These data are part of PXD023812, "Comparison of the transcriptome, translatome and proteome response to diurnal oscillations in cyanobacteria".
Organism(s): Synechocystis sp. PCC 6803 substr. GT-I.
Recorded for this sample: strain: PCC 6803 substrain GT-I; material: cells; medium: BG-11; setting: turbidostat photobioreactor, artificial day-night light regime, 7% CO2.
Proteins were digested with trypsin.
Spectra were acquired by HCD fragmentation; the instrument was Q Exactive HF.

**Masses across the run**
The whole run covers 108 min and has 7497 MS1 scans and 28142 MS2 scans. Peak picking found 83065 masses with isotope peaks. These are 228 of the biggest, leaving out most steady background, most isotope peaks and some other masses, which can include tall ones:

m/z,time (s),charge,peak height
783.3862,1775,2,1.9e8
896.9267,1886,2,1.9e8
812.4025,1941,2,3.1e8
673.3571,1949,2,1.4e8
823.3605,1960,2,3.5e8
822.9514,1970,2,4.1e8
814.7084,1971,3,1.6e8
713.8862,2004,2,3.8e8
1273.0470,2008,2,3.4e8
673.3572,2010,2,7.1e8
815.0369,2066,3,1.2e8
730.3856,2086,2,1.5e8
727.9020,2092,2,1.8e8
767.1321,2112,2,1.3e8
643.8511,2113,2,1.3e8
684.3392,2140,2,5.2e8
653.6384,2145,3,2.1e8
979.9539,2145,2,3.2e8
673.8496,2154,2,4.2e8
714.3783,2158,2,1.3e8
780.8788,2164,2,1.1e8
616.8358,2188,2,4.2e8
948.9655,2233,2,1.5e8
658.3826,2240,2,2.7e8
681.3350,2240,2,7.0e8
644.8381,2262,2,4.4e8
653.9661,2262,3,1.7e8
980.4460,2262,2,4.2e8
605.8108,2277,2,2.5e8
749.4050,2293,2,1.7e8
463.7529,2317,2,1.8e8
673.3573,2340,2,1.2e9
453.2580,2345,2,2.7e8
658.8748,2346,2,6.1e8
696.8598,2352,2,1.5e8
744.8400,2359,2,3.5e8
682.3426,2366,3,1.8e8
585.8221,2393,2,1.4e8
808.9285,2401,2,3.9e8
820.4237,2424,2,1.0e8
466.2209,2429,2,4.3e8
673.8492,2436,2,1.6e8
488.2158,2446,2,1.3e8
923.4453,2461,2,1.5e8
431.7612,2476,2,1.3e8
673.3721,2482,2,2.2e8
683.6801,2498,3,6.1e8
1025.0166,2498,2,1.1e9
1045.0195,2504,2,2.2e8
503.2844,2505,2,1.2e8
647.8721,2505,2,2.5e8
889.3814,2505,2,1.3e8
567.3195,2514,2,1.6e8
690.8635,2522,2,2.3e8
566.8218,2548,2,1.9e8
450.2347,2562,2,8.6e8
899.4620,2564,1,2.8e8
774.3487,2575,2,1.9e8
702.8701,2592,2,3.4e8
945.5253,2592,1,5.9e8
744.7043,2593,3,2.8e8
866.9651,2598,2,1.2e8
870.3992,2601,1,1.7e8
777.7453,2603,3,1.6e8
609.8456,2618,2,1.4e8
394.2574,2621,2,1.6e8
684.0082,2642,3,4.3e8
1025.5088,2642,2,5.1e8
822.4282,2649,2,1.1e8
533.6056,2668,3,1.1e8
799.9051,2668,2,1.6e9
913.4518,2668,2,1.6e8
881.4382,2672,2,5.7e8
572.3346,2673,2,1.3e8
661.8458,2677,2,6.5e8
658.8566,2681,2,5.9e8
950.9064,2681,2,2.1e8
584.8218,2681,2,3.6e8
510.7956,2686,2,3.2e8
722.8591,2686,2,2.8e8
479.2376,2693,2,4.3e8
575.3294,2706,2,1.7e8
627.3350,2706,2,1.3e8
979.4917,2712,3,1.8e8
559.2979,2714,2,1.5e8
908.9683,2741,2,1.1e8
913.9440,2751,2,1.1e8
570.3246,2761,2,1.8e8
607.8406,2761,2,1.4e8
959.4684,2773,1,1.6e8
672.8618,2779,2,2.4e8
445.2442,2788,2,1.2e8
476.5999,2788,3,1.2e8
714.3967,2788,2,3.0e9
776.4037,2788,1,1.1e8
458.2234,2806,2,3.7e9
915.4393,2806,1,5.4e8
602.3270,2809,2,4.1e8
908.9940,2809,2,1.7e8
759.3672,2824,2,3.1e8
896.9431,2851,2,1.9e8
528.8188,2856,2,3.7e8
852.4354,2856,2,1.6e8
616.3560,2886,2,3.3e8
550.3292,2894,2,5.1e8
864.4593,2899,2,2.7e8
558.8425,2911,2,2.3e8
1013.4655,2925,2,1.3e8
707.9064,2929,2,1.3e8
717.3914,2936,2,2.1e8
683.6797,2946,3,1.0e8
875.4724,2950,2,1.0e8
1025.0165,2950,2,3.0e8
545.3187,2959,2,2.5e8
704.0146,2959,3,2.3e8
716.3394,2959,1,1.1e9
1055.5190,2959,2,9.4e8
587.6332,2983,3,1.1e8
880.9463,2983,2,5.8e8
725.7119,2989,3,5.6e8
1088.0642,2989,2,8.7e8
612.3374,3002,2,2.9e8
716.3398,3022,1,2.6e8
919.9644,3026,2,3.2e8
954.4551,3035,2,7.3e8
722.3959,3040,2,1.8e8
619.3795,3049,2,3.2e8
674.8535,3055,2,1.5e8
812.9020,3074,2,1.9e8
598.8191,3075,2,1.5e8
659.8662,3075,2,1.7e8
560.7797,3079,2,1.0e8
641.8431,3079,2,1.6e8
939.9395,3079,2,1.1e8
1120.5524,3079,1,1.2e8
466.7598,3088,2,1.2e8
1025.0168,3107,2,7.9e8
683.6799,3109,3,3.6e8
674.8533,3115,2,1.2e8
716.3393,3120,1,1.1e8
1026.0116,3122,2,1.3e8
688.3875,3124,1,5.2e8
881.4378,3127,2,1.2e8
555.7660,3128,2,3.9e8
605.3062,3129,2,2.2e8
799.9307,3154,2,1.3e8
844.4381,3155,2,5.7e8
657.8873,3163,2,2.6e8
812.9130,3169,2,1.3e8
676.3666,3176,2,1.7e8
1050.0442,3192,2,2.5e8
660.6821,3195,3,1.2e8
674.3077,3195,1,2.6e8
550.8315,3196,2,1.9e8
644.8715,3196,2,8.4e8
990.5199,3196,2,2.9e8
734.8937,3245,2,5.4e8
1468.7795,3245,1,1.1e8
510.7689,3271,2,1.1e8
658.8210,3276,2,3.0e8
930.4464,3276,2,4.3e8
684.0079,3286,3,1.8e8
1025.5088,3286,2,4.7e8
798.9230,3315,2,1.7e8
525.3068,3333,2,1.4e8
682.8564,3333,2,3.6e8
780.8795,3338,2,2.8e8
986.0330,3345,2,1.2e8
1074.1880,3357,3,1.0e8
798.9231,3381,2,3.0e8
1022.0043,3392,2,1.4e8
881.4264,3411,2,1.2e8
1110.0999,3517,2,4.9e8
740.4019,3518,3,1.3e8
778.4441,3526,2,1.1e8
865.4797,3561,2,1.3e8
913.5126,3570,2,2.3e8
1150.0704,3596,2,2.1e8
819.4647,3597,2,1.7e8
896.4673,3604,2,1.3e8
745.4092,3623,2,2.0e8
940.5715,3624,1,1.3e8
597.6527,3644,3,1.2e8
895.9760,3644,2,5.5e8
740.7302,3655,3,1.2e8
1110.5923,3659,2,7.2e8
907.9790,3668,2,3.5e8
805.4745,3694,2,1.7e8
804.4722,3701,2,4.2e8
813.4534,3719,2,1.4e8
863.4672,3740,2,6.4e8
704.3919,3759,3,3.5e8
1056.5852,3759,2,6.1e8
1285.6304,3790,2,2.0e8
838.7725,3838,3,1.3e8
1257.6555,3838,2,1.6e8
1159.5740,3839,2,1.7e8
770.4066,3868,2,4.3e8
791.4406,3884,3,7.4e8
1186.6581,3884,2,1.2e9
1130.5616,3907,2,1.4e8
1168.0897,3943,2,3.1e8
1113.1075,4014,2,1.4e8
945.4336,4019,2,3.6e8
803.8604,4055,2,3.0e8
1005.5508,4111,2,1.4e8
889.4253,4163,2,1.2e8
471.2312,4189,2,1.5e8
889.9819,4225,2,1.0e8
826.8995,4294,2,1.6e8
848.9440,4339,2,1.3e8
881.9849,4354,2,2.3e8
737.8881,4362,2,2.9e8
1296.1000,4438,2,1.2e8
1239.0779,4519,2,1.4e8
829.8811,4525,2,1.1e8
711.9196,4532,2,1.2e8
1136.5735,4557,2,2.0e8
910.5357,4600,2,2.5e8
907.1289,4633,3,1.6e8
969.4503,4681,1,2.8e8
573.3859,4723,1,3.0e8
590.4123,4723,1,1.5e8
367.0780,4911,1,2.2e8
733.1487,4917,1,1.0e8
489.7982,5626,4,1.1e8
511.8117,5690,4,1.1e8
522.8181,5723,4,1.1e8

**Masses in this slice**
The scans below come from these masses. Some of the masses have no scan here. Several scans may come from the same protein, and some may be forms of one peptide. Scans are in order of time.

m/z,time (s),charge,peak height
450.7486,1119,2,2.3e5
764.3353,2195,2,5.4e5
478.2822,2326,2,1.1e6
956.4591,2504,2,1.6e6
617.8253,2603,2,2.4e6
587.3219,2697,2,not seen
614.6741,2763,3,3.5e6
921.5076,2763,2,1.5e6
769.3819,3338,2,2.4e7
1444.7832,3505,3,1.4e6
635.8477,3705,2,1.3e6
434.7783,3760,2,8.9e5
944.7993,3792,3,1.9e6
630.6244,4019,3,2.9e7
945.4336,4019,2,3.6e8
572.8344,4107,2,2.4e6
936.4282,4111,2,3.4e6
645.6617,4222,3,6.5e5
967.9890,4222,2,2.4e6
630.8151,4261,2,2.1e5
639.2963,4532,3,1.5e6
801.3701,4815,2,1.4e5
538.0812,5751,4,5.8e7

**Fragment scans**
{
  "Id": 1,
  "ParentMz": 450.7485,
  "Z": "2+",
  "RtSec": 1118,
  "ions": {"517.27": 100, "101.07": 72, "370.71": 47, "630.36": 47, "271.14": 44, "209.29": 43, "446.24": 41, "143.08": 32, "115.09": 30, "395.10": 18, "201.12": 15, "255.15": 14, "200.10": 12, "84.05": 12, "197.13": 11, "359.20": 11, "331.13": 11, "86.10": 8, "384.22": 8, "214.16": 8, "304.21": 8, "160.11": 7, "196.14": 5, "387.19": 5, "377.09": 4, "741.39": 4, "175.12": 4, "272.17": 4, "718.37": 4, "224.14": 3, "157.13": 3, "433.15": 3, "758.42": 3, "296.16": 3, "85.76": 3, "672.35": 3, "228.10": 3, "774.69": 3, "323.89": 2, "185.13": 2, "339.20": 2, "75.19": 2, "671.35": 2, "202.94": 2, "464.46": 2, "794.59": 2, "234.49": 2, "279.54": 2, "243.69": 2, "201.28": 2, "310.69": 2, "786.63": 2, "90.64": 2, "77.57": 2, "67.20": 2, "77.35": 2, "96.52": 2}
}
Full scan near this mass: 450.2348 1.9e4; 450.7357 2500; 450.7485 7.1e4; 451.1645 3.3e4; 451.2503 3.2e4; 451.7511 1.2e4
Matches:
  AAQIASSPR 0.99
Assignments: 175.12: y1; 272.17: y2; 359.20: y3; 446.24: y4; 517.27: y5; 630.36: y6; 758.42: y7; 143.08: b2; 271.14: b3; 384.22: b4; 255.15: y2-NH3; 741.39: y7-NH3; 370.71: y7-H2O(2+); 115.09: a2; 157.13: internal IA-CO; 185.13: internal IA; 200.10: internal AQ; 84.05: immonium Q-NH3; 86.10: immonium L/I; 101.07: immonium Q

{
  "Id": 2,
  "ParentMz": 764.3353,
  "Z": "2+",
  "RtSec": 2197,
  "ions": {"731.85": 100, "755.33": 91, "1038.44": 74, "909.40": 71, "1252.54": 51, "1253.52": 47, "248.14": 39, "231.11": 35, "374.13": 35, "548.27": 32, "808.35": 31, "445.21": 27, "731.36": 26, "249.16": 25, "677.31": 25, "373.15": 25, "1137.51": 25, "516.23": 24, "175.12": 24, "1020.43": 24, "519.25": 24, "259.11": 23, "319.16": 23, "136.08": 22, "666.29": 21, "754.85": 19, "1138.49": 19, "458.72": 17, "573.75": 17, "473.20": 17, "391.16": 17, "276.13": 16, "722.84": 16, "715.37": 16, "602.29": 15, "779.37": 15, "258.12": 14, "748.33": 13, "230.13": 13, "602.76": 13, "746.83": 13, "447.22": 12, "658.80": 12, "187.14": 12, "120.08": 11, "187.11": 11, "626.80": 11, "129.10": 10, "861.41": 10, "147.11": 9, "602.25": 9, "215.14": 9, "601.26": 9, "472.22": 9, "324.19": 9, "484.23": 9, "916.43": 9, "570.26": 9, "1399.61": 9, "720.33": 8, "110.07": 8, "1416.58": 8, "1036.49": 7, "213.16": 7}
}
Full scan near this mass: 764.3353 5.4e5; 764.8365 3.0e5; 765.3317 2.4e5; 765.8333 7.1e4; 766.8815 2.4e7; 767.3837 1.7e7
Matches:
  QFDVETMETQGDK 0.99
Assignments: 147.11: y1; 319.16: y3; 447.22: y4; 548.27: y5; 677.31: y6; 808.35: y7; 909.40: y8; 1038.44: y9; 1137.51: y10; 1252.54: y11; 1399.61: y12; 276.13: b2; 391.16: b3; 129.10: y1-H2O; 1020.43: y9-H2O; 258.12: b2-H2O; 259.11: b2-NH3; 373.15: b3-H2O; 374.13: b3-NH3; 472.22: b4-H2O; 473.20: b4-NH3; 601.26: b5-H2O; 602.25: b5-NH3; 248.14: a2; 755.33: precursor-H2O(2+); 120.08: immonium F

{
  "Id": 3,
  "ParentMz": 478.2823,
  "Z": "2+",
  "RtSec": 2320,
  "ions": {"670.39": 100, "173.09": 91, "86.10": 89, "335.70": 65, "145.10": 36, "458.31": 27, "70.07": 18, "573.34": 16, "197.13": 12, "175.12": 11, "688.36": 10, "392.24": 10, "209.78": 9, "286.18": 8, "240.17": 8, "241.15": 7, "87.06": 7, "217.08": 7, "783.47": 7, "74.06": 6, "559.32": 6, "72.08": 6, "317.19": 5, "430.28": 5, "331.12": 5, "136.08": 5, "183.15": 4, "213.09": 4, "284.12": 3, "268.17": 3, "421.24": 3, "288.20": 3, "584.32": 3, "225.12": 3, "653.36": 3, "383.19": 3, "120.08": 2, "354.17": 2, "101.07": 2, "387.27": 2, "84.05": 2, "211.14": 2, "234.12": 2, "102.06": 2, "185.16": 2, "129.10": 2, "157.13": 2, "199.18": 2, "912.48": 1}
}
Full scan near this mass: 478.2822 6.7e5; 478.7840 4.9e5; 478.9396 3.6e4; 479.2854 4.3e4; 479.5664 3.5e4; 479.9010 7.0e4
Matches:
  TALPDAVLR 0.99
Assignments: 175.12: y1; 288.20: y2; 387.27: y3; 458.31: y4; 573.34: y5; 670.39: y6; 335.70: y6(2+); 783.47: y7; 392.24: y7(2+); 173.09: b2; 286.18: b3; 653.36: y6-NH3; 268.17: b3-H2O; 74.06: a1; 145.10: a2; 183.15: internal LP-CO; 211.14: internal LP; 213.09: internal PD; 284.12: internal PDA; 383.19: internal PDAV; 70.07: immonium P; 72.08: immonium V; 86.10: immonium L/I

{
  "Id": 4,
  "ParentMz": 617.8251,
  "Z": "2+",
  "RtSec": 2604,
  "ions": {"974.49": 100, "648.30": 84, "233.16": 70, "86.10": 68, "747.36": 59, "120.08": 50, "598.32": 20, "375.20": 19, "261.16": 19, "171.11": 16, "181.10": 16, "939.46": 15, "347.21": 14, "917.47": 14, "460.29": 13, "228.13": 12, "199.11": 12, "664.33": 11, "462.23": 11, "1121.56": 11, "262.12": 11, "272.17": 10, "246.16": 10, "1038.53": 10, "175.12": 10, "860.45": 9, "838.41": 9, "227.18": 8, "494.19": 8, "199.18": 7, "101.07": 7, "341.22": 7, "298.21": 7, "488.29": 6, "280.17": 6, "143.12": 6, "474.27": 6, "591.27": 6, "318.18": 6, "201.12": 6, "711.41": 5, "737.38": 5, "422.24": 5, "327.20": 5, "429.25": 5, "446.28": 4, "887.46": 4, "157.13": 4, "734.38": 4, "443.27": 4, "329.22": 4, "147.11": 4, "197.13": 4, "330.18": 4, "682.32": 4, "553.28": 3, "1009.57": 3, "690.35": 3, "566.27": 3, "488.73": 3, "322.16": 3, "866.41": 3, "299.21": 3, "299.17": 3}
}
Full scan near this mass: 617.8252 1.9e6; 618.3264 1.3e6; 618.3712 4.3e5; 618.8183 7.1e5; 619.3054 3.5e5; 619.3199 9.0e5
Matches:
  LFGGLVGESEAR 0.99
Assignments: 175.12: y1; 246.16: y2; 462.23: y4; 591.27: y5; 648.30: y6; 747.36: y7; 917.47: y9; 974.49: y10; 1121.56: y11; 261.16: b2; 318.18: b3; 375.20: b4; 488.29: b5; 860.45: b9; 233.16: a2; 347.21: a4; 460.29: a5; 143.12: internal GL-CO; 171.11: internal GL; 228.13: internal GGL; 262.12: internal FGG; 327.20: internal GGLV; 86.10: immonium L/I; 120.08: immonium F

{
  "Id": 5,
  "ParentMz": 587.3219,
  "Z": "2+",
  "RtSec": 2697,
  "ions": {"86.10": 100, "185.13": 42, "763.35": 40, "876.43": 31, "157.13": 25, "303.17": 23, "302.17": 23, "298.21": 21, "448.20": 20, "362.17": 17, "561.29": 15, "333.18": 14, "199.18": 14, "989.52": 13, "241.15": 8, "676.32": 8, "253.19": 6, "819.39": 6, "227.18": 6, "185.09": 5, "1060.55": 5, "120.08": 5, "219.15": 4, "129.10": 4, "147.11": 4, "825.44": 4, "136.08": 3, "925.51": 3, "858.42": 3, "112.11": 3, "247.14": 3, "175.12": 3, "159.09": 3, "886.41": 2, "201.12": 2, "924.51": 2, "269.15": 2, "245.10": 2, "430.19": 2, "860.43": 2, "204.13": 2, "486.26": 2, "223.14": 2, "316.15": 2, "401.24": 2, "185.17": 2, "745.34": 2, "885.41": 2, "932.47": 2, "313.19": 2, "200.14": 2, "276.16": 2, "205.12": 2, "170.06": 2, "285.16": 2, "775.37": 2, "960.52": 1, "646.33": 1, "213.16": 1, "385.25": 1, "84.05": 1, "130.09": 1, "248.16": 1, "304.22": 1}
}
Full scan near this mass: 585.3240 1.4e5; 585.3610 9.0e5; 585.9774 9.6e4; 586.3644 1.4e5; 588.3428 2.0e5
Matches:
  LAILSDIN(deam)GEK 0.99
Assignments: 147.11: y1; 276.16: y2; 333.18: y3; 448.20: y4; 561.29: y5; 676.32: y6; 763.35: y7; 876.43: y8; 989.52: y9; 1060.55: y10; 185.13: b2; 298.21: b3; 129.10: y1-H2O; 130.09: y1-NH3; 316.15: y3-NH3; 430.19: y4-H2O; 745.34: y7-H2O; 858.42: y8-H2O; 486.26: y9-H2O(2+); 157.13: a2; 199.18: internal IL-CO; 201.12: internal LS; 227.18: internal IL; 385.25: internal AILS; 84.05: immonium E-H2O; 86.10: immonium L/I

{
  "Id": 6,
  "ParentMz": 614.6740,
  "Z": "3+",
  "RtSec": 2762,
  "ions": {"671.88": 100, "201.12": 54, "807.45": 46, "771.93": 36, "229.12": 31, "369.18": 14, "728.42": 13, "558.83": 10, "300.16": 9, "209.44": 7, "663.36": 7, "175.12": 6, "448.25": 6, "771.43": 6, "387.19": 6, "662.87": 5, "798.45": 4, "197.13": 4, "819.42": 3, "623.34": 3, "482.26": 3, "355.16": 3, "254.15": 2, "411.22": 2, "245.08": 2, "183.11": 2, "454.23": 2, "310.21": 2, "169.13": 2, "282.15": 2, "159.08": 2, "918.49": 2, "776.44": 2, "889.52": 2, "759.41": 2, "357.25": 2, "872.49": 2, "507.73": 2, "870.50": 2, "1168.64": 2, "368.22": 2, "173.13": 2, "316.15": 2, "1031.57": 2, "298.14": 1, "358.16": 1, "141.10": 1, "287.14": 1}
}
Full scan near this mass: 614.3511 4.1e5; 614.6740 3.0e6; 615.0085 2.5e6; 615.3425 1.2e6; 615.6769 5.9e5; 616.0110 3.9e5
Matches:
  DLASLPEGAVIGTSSLRR 0.99
Assignments: 175.12: y1; 776.44: y7; 889.52: y8; 558.83: y11(2+); 623.34: y12(2+); 671.88: y13(2+); 728.42: y14(2+); 771.93: y15(2+); 807.45: y16(2+); 229.12: b2; 300.16: b3; 387.19: b4; 759.41: y7-NH3; 872.49: y8-NH3; 662.87: y13-H2O(2+); 663.36: y13-NH3(2+); 798.45: y16-H2O(2+); 282.15: b3-H2O; 369.18: b4-H2O; 482.26: b5-H2O; 201.12: a2; 159.08: internal AS; 355.16: internal PEGA; 454.23: internal PEGAV
Further peaks fit a co-eluting peptide: EDLVGEDLPLK (2+), giving 245.08: b2; 357.25: y3; 358.16: b3; 771.43: y7; 870.50: y8

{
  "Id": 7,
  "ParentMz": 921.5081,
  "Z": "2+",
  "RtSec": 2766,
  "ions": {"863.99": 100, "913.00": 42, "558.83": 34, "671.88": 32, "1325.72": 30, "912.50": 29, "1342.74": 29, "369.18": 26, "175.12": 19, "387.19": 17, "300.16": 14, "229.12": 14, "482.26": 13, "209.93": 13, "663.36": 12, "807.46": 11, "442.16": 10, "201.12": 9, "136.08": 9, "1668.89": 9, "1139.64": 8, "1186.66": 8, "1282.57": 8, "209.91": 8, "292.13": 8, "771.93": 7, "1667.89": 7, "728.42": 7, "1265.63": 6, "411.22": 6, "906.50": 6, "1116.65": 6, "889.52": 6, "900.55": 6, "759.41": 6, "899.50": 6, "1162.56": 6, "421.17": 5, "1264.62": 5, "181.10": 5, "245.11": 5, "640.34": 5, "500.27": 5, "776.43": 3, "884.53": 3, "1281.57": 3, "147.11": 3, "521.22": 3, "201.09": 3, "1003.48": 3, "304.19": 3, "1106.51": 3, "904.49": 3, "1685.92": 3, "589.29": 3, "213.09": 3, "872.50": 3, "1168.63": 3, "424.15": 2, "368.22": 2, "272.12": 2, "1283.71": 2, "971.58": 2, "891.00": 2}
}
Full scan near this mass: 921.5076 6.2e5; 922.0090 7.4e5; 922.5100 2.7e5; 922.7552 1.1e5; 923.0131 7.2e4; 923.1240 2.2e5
Same neutral mass as scan 6, in a different charge state and at about the same time. The peaks in common include that scan's y1, y7, y8, y11(2+), y13(2+), y14(2+), y15(2+) and y16(2+).
Matches:
  DLASLPEGAVIGTSSLRR 0.99
Assignments: 175.12: y1; 776.43: y7; 889.52: y8; 1116.65: y11; 558.83: y11(2+); 1342.74: y13; 671.88: y13(2+); 728.42: y14(2+); 771.93: y15(2+); 807.46: y16(2+); 863.99: y17(2+); 229.12: b2; 300.16: b3; 387.19: b4; 500.27: b5; 1667.89: b17; 759.41: y7-NH3; 872.50: y8-NH3; 1325.72: y13-NH3; 663.36: y13-NH3(2+); 369.18: b4-H2O; 482.26: b5-H2O; 201.12: a2; 912.50: precursor-H2O(2+); 913.00: precursor-NH3(2+); 1668.89: b17+i

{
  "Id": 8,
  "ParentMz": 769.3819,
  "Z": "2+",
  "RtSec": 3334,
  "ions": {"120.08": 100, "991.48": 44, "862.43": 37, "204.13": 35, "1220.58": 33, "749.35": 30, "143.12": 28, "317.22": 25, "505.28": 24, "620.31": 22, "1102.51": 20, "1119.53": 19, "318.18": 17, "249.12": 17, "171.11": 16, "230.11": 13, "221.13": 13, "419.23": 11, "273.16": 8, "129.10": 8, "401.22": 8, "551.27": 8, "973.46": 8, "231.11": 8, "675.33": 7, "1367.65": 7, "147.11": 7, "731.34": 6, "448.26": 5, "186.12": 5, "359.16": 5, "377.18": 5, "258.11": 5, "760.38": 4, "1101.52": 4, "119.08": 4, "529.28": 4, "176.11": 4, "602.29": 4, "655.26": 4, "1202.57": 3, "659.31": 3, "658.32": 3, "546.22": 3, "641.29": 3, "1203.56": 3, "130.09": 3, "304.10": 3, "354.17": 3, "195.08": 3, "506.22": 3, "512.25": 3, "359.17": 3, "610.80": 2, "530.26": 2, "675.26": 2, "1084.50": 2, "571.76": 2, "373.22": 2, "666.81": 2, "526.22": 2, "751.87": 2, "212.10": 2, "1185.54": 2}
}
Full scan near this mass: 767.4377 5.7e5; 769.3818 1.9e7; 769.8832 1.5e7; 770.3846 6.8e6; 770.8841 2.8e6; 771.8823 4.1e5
Matches:
  GLFTQELEDGMLGK 0.99
Assignments: 147.11: y1; 204.13: y2; 317.22: y3; 448.26: y4; 505.28: y5; 620.31: y6; 749.35: y7; 862.43: y8; 991.48: y9; 1119.53: y10; 1220.58: y11; 610.80: y11(2+); 1367.65: y12; 171.11: b2; 318.18: b3; 419.23: b4; 129.10: y1-H2O; 130.09: y1-NH3; 186.12: y2-H2O; 731.34: y7-H2O; 973.46: y9-H2O; 1101.52: y10-H2O; 1102.51: y10-NH3; 551.27: y10-H2O(2+); 1202.57: y11-H2O; 675.33: y12-H2O(2+); 401.22: b4-H2O; 529.28: b5-H2O; 530.26: b5-NH3; 658.32: b6-H2O; 659.31: b6-NH3; 143.12: a2; 760.38: precursor-H2O(2+); 212.10: internal TQ-H2O; 221.13: internal FT-CO; 230.11: internal TQ; 231.11: internal FT-H2O; 249.12: internal FT; 258.11: internal QE; 304.10: internal DGM; 359.16: internal TQE; 359.17: internal GMLG; 377.18: internal FTQ; 506.22: internal FTQE; 120.08: immonium F

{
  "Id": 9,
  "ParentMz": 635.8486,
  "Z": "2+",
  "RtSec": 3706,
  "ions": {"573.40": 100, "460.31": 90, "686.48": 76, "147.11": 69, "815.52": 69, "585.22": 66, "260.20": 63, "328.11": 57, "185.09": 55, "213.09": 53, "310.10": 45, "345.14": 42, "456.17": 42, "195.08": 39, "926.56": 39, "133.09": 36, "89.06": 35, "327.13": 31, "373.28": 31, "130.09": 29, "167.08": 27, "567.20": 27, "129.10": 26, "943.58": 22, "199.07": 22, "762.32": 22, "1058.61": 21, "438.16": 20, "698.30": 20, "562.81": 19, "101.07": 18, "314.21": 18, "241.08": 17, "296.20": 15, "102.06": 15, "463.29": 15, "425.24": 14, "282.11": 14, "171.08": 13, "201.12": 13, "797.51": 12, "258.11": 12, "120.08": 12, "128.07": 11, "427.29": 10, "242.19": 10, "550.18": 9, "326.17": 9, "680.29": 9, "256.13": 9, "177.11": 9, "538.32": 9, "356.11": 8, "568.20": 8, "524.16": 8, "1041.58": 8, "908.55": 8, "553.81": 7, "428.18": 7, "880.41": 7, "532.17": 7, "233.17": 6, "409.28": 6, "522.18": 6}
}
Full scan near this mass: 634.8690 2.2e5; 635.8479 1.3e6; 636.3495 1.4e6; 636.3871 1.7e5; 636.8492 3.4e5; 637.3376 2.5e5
Matches:
  (+26)-EGDQEILSLLK 0.85
  another sequence or form 0.15
Assignments: 147.11: y1; 260.20: y2; 373.28: y3; 460.31: y4; 573.40: y5; 686.48: y6; 815.52: y7; 943.58: y8; 1058.61: y9; 213.09: b2; 328.11: b3; 456.17: b4; 585.22: b5; 698.30: b6; 129.10: y1-H2O; 130.09: y1-NH3; 242.19: y2-H2O; 797.51: y7-H2O; 926.56: y8-NH3; 463.29: y8-H2O(2+); 1041.58: y9-NH3; 195.08: b2-H2O; 310.10: b3-H2O; 438.16: b4-H2O; 567.20: b5-H2O; 680.29: b6-H2O; 880.41: b8-H2O; 128.07: a1; 185.09: a2; 428.18: a4; 201.12: internal LS; 258.11: internal QE; 296.20: internal ILS-H2O; 314.21: internal ILS; 427.29: internal ILSL; 101.07: immonium Q; 102.06: immonium E

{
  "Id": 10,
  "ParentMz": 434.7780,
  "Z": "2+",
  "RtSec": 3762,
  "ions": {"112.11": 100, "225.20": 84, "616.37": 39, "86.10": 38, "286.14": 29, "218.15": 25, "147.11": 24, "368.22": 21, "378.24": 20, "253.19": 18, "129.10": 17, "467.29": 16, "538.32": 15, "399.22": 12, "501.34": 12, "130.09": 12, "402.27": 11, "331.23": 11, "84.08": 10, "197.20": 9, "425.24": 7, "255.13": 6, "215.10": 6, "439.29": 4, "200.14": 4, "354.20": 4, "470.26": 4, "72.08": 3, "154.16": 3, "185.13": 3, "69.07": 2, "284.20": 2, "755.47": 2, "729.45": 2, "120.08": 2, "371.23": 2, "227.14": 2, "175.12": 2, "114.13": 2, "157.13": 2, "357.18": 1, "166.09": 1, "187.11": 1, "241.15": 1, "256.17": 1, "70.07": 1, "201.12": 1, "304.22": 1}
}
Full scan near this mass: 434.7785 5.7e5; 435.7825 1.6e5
Matches:
  (+26)-ILDVALAK 0.90
Assignments: 147.11: y1; 218.15: y2; 331.23: y3; 402.27: y4; 501.34: y5; 616.37: y6; 729.45: y7; 253.19: b2; 368.22: b3; 467.29: b4; 538.32: b5; 129.10: y1-H2O; 130.09: y1-NH3; 200.14: y2-H2O; 201.12: y2-NH3; 112.11: a1; 225.20: a2; 439.29: a4; 157.13: internal AL-CO; 185.13: internal AL; 187.11: internal DV-CO; 215.10: internal DV; 256.17: internal ALA; 284.20: internal VAL; 286.14: internal DVA; 399.22: internal LDVA; 72.08: immonium V; 84.08: immonium K-NH3; 86.10: immonium L/I

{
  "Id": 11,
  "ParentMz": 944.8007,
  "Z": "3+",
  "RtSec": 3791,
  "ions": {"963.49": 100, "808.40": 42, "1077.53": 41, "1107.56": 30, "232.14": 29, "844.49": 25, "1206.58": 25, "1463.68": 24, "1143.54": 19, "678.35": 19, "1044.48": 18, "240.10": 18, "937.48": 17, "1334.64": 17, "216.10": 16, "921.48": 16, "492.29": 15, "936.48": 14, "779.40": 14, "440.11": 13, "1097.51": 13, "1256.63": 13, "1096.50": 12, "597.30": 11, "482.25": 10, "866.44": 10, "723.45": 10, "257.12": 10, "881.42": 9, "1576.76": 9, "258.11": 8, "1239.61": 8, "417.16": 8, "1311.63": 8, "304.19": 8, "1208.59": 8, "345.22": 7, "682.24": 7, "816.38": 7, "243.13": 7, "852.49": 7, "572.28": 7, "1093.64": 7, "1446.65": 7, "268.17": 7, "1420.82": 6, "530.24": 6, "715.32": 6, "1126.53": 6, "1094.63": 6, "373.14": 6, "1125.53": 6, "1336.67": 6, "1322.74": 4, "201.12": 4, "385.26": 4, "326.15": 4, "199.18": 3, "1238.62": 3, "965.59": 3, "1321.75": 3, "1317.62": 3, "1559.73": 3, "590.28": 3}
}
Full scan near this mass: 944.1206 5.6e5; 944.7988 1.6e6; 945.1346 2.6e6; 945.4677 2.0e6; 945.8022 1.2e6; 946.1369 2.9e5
Matches:
  NAAC(cam)LGQTLDVLIEQENPSTGEFIGR 0.99
Assignments: 232.14: y2; 345.22: y3; 492.29: y4; 678.35: y6; 779.40: y7; 866.44: y8; 963.49: y9; 482.25: y9(2+); 1077.53: y10; 1206.58: y11; 1334.64: y12; 1463.68: y13; 1576.76: y14; 257.12: b3; 417.16: b4; 530.24: b5; 715.32: b7; 816.38: b8; 1044.48: b10; 1143.54: b11; 1256.63: b12; 1446.65: y13-NH3; 1559.73: y14-NH3; 240.10: b3-NH3; 1125.53: b11-H2O; 1126.53: b11-NH3; 1238.62: b12-H2O; 1239.61: b12-NH3; 243.13: internal IE; 258.11: internal EQ

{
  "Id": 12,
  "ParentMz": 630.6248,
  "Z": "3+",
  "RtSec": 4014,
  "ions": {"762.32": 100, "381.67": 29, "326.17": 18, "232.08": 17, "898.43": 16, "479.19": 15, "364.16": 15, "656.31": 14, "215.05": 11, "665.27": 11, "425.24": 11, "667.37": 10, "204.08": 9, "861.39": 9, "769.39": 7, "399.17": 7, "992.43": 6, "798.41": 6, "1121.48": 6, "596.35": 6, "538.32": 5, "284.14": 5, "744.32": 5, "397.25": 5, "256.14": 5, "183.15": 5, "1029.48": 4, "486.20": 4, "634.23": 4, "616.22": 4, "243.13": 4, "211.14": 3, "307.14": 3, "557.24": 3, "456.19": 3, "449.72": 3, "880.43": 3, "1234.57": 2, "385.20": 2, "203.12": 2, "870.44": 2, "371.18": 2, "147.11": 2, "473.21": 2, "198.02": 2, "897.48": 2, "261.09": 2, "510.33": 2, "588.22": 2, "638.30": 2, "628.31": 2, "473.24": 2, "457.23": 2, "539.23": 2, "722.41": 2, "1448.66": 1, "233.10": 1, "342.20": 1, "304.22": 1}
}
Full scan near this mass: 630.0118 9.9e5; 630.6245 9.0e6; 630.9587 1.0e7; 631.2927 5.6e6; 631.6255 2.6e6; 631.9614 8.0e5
Matches:
  AC(cam)PLDVLEMVPWDGC(cam)K 0.99
Assignments: 147.11: y1; 307.14: y2; 364.16: y3; 479.19: y4; 665.27: y5; 762.32: y6; 381.67: y6(2+); 861.39: y7; 992.43: y8; 1121.48: y9; 1234.57: y10; 1448.66: y12; 232.08: b2; 557.24: b5; 656.31: b6; 769.39: b7; 898.43: b8; 1029.48: b9; 744.32: y6-H2O; 539.23: b5-H2O; 638.30: b6-H2O; 880.43: b8-H2O; 204.08: a2; 628.31: a6; 870.44: a8; 183.15: internal PL-CO; 211.14: internal PL; 233.10: internal EM-CO; 243.13: internal LE; 256.14: internal PW-CO; 261.09: internal EM; 284.14: internal PW; 326.17: internal PLD; 342.20: internal VLE; 371.18: internal C(cam)PL; 399.17: internal PWD; 425.24: internal PLDV; 456.19: internal PWDG; 457.23: internal DVLE; 473.24: internal VLEM; 486.20: internal C(cam)PLD; 538.32: internal PLDVL; 616.22: internal PWDGC(cam); 667.37: internal PLDVLE

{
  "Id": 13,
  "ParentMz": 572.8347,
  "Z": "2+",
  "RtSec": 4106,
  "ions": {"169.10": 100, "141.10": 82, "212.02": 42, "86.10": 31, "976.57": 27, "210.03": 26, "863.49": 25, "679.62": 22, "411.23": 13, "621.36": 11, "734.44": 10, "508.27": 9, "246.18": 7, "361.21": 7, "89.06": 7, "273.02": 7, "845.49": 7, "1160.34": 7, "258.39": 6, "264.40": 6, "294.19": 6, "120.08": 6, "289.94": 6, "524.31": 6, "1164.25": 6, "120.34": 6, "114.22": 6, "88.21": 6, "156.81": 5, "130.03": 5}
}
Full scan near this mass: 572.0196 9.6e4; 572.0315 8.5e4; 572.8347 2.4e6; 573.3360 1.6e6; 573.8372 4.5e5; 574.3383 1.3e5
Matches:
  (+26)-AAIELLFDVK 0.90
Assignments: 246.18: y2; 361.21: y3; 508.27: y4; 621.36: y5; 734.44: y6; 863.49: y7; 976.57: y8; 169.10: b2; 411.23: b4; 524.31: b5; 141.10: a2; 86.10: immonium L/I; 120.08: immonium F

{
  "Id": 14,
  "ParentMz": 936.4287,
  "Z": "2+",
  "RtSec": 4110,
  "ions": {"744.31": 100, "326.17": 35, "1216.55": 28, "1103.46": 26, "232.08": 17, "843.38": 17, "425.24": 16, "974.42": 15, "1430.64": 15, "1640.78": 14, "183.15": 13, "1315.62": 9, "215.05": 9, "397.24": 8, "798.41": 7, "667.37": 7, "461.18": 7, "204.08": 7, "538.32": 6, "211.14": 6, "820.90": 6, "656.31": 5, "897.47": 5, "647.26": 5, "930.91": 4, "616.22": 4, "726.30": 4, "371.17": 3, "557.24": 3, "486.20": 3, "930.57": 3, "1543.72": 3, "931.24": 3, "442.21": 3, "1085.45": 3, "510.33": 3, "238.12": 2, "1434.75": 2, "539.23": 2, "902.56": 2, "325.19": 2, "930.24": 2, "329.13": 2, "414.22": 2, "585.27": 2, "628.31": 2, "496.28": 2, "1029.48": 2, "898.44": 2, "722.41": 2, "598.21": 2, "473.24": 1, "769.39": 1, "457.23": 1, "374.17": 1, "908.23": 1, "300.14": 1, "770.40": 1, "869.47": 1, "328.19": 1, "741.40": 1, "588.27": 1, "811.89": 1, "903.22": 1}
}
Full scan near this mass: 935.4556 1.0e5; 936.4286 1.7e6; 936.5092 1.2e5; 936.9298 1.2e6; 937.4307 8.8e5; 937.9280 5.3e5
Compared with scan 12, the neutral mass is about 18.01 Da lighter. The peaks in common include scan 12's b2, b5, b6, b7, b8 and b9. Shifted by that mass: scan 12's y4 to 461.18, y5 to 647.26, y6 to 744.31, y7 to 843.38, y8 to 974.42.
Matches:
  AC(cam)PLDVLEMVPWD(-h2o)GC(cam)K 0.90
Assignments: 461.18: y4; 647.26: y5; 744.31: y6; 843.38: y7; 974.42: y8; 1103.46: y9; 1216.55: y10; 1315.62: y11; 1430.64: y12; 1543.72: y13; 1640.78: y14; 820.90: y14(2+); 232.08: b2; 329.13: b3; 442.21: b4; 557.24: b5; 656.31: b6; 769.39: b7; 898.44: b8; 1029.48: b9; 726.30: y6-H2O; 1085.45: y9-H2O; 811.89: y14-H2O(2+); 539.23: b5-H2O; 204.08: a2; 414.22: a4; 628.31: a6; 741.40: a7; 183.15: internal PL-CO; 211.14: internal PL; 326.17: internal PLD; 328.19: internal LDV; 371.17: internal C(cam)PL; 374.17: internal LEM; 425.24: internal PLDV; 457.23: internal DVLE; 473.24: internal VLEM; 486.20: internal C(cam)PLD; 538.32: internal PLDVL; 598.21: internal PWD(-h2o)GC(cam); 667.37: internal PLDVLE

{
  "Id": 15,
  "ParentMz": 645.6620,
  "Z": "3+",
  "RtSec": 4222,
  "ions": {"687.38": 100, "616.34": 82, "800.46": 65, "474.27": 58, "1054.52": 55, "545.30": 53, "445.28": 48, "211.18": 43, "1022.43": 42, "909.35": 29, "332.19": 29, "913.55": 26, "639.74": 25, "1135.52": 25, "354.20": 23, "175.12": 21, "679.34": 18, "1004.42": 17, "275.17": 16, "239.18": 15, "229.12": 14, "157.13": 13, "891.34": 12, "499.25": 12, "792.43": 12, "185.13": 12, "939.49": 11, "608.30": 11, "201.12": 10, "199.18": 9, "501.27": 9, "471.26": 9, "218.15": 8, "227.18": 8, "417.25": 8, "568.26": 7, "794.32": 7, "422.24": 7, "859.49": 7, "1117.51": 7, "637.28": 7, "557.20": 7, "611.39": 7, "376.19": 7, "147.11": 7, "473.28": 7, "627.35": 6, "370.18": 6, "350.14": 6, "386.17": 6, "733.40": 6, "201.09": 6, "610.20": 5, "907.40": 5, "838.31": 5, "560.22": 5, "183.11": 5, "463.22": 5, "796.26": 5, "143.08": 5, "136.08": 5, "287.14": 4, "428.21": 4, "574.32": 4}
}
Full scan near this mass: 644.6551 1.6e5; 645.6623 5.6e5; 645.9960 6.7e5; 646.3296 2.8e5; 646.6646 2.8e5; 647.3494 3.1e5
Matches:
  LDSN(deam)EYDAIILAAAGLER 0.95
Assignments: 175.12: y1; 417.25: y3; 474.27: y4; 545.30: y5; 616.34: y6; 687.38: y7; 800.46: y8; 913.55: y9; 229.12: b2; 560.22: b5; 838.31: b7; 909.35: b8; 1022.43: b9; 1135.52: b10; 287.14: y2-NH3; 891.34: b8-H2O; 1004.42: b9-H2O; 1117.51: b10-H2O; 201.12: a2; 143.08: internal AA; 157.13: internal AI-CO; 185.13: internal AI; 199.18: internal II-CO; 227.18: internal II; 350.14: internal YDA; 463.22: internal YDAI; 136.08: immonium Y

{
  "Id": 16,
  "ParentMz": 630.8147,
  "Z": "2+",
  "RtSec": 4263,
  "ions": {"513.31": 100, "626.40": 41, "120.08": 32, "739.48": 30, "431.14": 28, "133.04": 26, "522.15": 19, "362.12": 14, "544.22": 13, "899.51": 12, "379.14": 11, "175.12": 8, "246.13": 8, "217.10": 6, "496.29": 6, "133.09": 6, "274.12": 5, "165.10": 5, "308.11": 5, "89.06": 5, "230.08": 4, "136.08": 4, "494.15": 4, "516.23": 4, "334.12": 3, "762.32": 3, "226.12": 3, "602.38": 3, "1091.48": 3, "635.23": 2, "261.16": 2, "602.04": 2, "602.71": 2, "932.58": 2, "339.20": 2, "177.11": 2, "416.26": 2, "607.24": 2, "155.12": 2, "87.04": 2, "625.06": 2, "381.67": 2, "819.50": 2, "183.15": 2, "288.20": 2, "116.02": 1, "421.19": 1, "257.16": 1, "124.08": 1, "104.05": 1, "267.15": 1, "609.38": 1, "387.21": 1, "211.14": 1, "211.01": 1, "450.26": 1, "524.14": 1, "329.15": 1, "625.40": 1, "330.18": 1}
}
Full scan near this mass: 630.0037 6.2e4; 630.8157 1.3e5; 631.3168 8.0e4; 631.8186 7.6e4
Matches:
  C(pyrocam)AFC(cam)IIPQLR 0.70
  another sequence or form 0.30
Assignments: 175.12: y1; 288.20: y2; 416.26: y3; 513.31: y4; 626.40: y5; 739.48: y6; 899.51: y7; 450.26: y7(2+); 362.12: b3; 522.15: b4; 635.23: b5; 496.29: y4-NH3; 609.38: y5-NH3; 116.02: a1; 334.12: a3; 494.15: a4; 607.24: a5; 183.15: internal IP-CO; 211.14: internal IP; 226.12: internal PQ; 246.13: internal C(cam)I-CO; 274.12: internal C(cam)I; 308.11: internal FC(cam); 339.20: internal IPQ; 379.14: internal AFC(cam); 387.21: internal C(cam)II; 421.19: internal FC(cam)I; 120.08: immonium F; 133.04: immonium C(cam)

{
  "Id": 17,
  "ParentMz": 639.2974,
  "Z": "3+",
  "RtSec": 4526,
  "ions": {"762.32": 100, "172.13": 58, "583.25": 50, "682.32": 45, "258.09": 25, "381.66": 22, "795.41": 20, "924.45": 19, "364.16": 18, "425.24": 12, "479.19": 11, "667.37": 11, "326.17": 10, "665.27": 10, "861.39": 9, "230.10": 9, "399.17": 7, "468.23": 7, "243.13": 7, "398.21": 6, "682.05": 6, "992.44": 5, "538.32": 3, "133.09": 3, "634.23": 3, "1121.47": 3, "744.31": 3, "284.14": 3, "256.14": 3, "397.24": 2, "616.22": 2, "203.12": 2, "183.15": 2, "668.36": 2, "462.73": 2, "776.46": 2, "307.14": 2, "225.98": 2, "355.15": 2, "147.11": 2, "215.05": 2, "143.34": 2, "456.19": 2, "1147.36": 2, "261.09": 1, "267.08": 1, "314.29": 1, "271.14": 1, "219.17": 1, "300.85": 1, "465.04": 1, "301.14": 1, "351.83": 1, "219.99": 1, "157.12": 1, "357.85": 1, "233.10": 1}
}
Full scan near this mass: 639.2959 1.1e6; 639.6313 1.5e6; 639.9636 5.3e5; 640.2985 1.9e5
Compared with scan 12, the neutral mass is about 26.02 Da heavier. Shared peaks include scan 12's y3, y4, y5, y6, y6(2+), y7, y8 and y9. Moved by the same mass: that scan's b2 to 258.09, b5 to 583.25, b6 to 682.32, b7 to 795.41, b8 to 924.45.
Matches:
  (+26)-AC(cam)PLDVLEMVPWDGC(cam)K 0.90
Assignments: 147.11: y1; 307.14: y2; 364.16: y3; 479.19: y4; 665.27: y5; 762.32: y6; 381.66: y6(2+); 861.39: y7; 992.44: y8; 1121.47: y9; 258.09: b2; 355.15: b3; 468.23: b4; 583.25: b5; 682.32: b6; 795.41: b7; 924.45: b8; 744.31: y6-H2O; 230.10: a2; 233.10: internal EM-CO; 243.13: internal LE; 256.14: internal PW-CO; 261.09: internal EM; 284.14: internal PW; 326.17: internal PLD; 399.17: internal PWD; 425.24: internal PLDV; 456.19: internal PWDG; 538.32: internal PLDVL; 616.22: internal PWDGC(cam); 667.37: internal PLDVLE

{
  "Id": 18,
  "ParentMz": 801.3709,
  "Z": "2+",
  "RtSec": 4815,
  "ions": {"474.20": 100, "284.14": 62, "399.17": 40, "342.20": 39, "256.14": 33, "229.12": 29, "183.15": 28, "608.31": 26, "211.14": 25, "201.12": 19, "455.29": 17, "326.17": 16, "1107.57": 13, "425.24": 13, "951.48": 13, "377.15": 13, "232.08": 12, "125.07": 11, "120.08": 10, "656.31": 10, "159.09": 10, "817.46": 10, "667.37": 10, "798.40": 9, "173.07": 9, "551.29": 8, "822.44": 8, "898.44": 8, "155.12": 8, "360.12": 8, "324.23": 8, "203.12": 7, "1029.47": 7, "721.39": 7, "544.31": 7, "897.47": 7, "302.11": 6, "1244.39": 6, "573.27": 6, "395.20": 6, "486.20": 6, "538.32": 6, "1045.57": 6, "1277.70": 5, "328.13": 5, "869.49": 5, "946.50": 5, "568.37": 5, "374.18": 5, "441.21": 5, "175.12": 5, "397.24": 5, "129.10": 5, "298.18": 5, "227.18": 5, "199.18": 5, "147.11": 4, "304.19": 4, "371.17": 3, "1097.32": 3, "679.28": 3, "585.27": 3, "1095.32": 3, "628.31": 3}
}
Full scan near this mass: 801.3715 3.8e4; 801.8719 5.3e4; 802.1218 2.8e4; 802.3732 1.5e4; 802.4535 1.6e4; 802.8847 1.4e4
Relative to scan 12, this peptide measures about 288.13 Da lighter. The peaks in common include that scan's b2, b6, b8 and b9. Moved by the same mass: scan 12's y5 to 377.15 (y3 here), y6 to 474.20 (y4 here), y7 to 573.27 (y5 here).
Matches:
  AC(cam)PLDVLEMVPWDG 0.90
Assignments: 377.15: y3; 474.20: y4; 573.27: y5; 232.08: b2; 656.31: b6; 898.44: b8; 1029.47: b9; 628.31: a6; 326.17: internal PLD; 342.20: internal VLE; 371.17: internal C(cam)PL; 374.18: internal LEM; 399.17: internal PWD; 425.24: internal PLDV; 486.20: internal C(cam)PLD; 538.32: internal PLDVL; 667.37: internal PLDVLE; 159.09: immonium W

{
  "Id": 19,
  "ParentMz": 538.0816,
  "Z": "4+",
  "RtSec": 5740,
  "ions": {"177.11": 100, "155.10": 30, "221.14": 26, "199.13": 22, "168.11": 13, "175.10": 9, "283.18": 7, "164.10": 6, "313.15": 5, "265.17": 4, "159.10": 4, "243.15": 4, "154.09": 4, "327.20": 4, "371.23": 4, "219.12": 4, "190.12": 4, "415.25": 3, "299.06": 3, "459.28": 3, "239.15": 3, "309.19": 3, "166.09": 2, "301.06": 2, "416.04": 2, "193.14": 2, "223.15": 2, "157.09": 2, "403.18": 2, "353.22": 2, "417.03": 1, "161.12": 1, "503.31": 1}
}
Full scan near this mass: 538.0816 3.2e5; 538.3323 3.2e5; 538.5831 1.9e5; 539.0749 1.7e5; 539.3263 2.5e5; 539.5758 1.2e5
Matches: no reliable match

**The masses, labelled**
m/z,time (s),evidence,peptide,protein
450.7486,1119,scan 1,AAQIASSPR,psaC
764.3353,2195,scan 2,QFDVETMETQGDK,hemC
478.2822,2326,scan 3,TALPDAVLR,rimO
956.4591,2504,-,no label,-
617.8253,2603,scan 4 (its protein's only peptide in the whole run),LFGGLVGESEAR,ycf46 (rests on one peptide)
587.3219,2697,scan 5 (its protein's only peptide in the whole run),LAILSDIN(deam)GEK,Slr6044 protein (Q6YRW0) (rests on one peptide)
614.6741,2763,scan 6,DLASLPEGAVIGTSSLRR,hemC
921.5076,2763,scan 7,DLASLPEGAVIGTSSLRR,hemC
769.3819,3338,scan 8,GLFTQELEDGMLGK,hemC
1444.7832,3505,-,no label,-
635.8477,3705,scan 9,(+26)-EGDQEILSLLK,hemC
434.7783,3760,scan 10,(+26)-ILDVALAK,hemC
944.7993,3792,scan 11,NAAC(cam)LGQTLDVLIEQENPSTGEFIGR,rimO
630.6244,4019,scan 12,AC(cam)PLDVLEMVPWDGC(cam)K,psaC
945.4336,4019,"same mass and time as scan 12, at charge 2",AC(cam)PLDVLEMVPWDGC(cam)K,psaC
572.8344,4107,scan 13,(+26)-AAIELLFDVK,rplW
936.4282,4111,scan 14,AC(cam)PLDVLEMVPWD(-h2o)GC(cam)K,psaC
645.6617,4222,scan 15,LDSN(deam)EYDAIILAAAGLER,hemC
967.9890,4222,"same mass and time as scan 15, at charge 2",LDSN(deam)EYDAIILAAAGLER,hemC
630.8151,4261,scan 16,C(pyrocam)AFC(cam)IIPQLR (uncertain),"rimO, if the peptide is right"
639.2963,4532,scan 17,(+26)-AC(cam)PLDVLEMVPWDGC(cam)K,psaC
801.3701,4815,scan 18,AC(cam)PLDVLEMVPWDG,psaC
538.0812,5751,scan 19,"probably a PEG-type polymer or detergent, one of a series 44.026 Da apart in neutral mass",-

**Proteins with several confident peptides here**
- Scans 1, 12, 14, 17 and 18: 3 peptides of Photosystem I iron-sulfur center (psaC, P32422). These scans cover residues 20-44 of its 81 residues.
- Scans 2, 6, 7, 8, 9, 10 and 15: 6 peptides of Porphobilinogen deaminase (hemC, P73660). These scans cover residues 39-59, 64-77, 122-139, 166-183 and 214-224 of its 320 residues.
- Scans 3 and 11: 2 peptides of Ribosomal protein uS12 methylthiotransferase RimO (rimO, Q55803). These scans cover residues 289-297 and 371-396 of its 443 residues. Scan 16 may belong here too.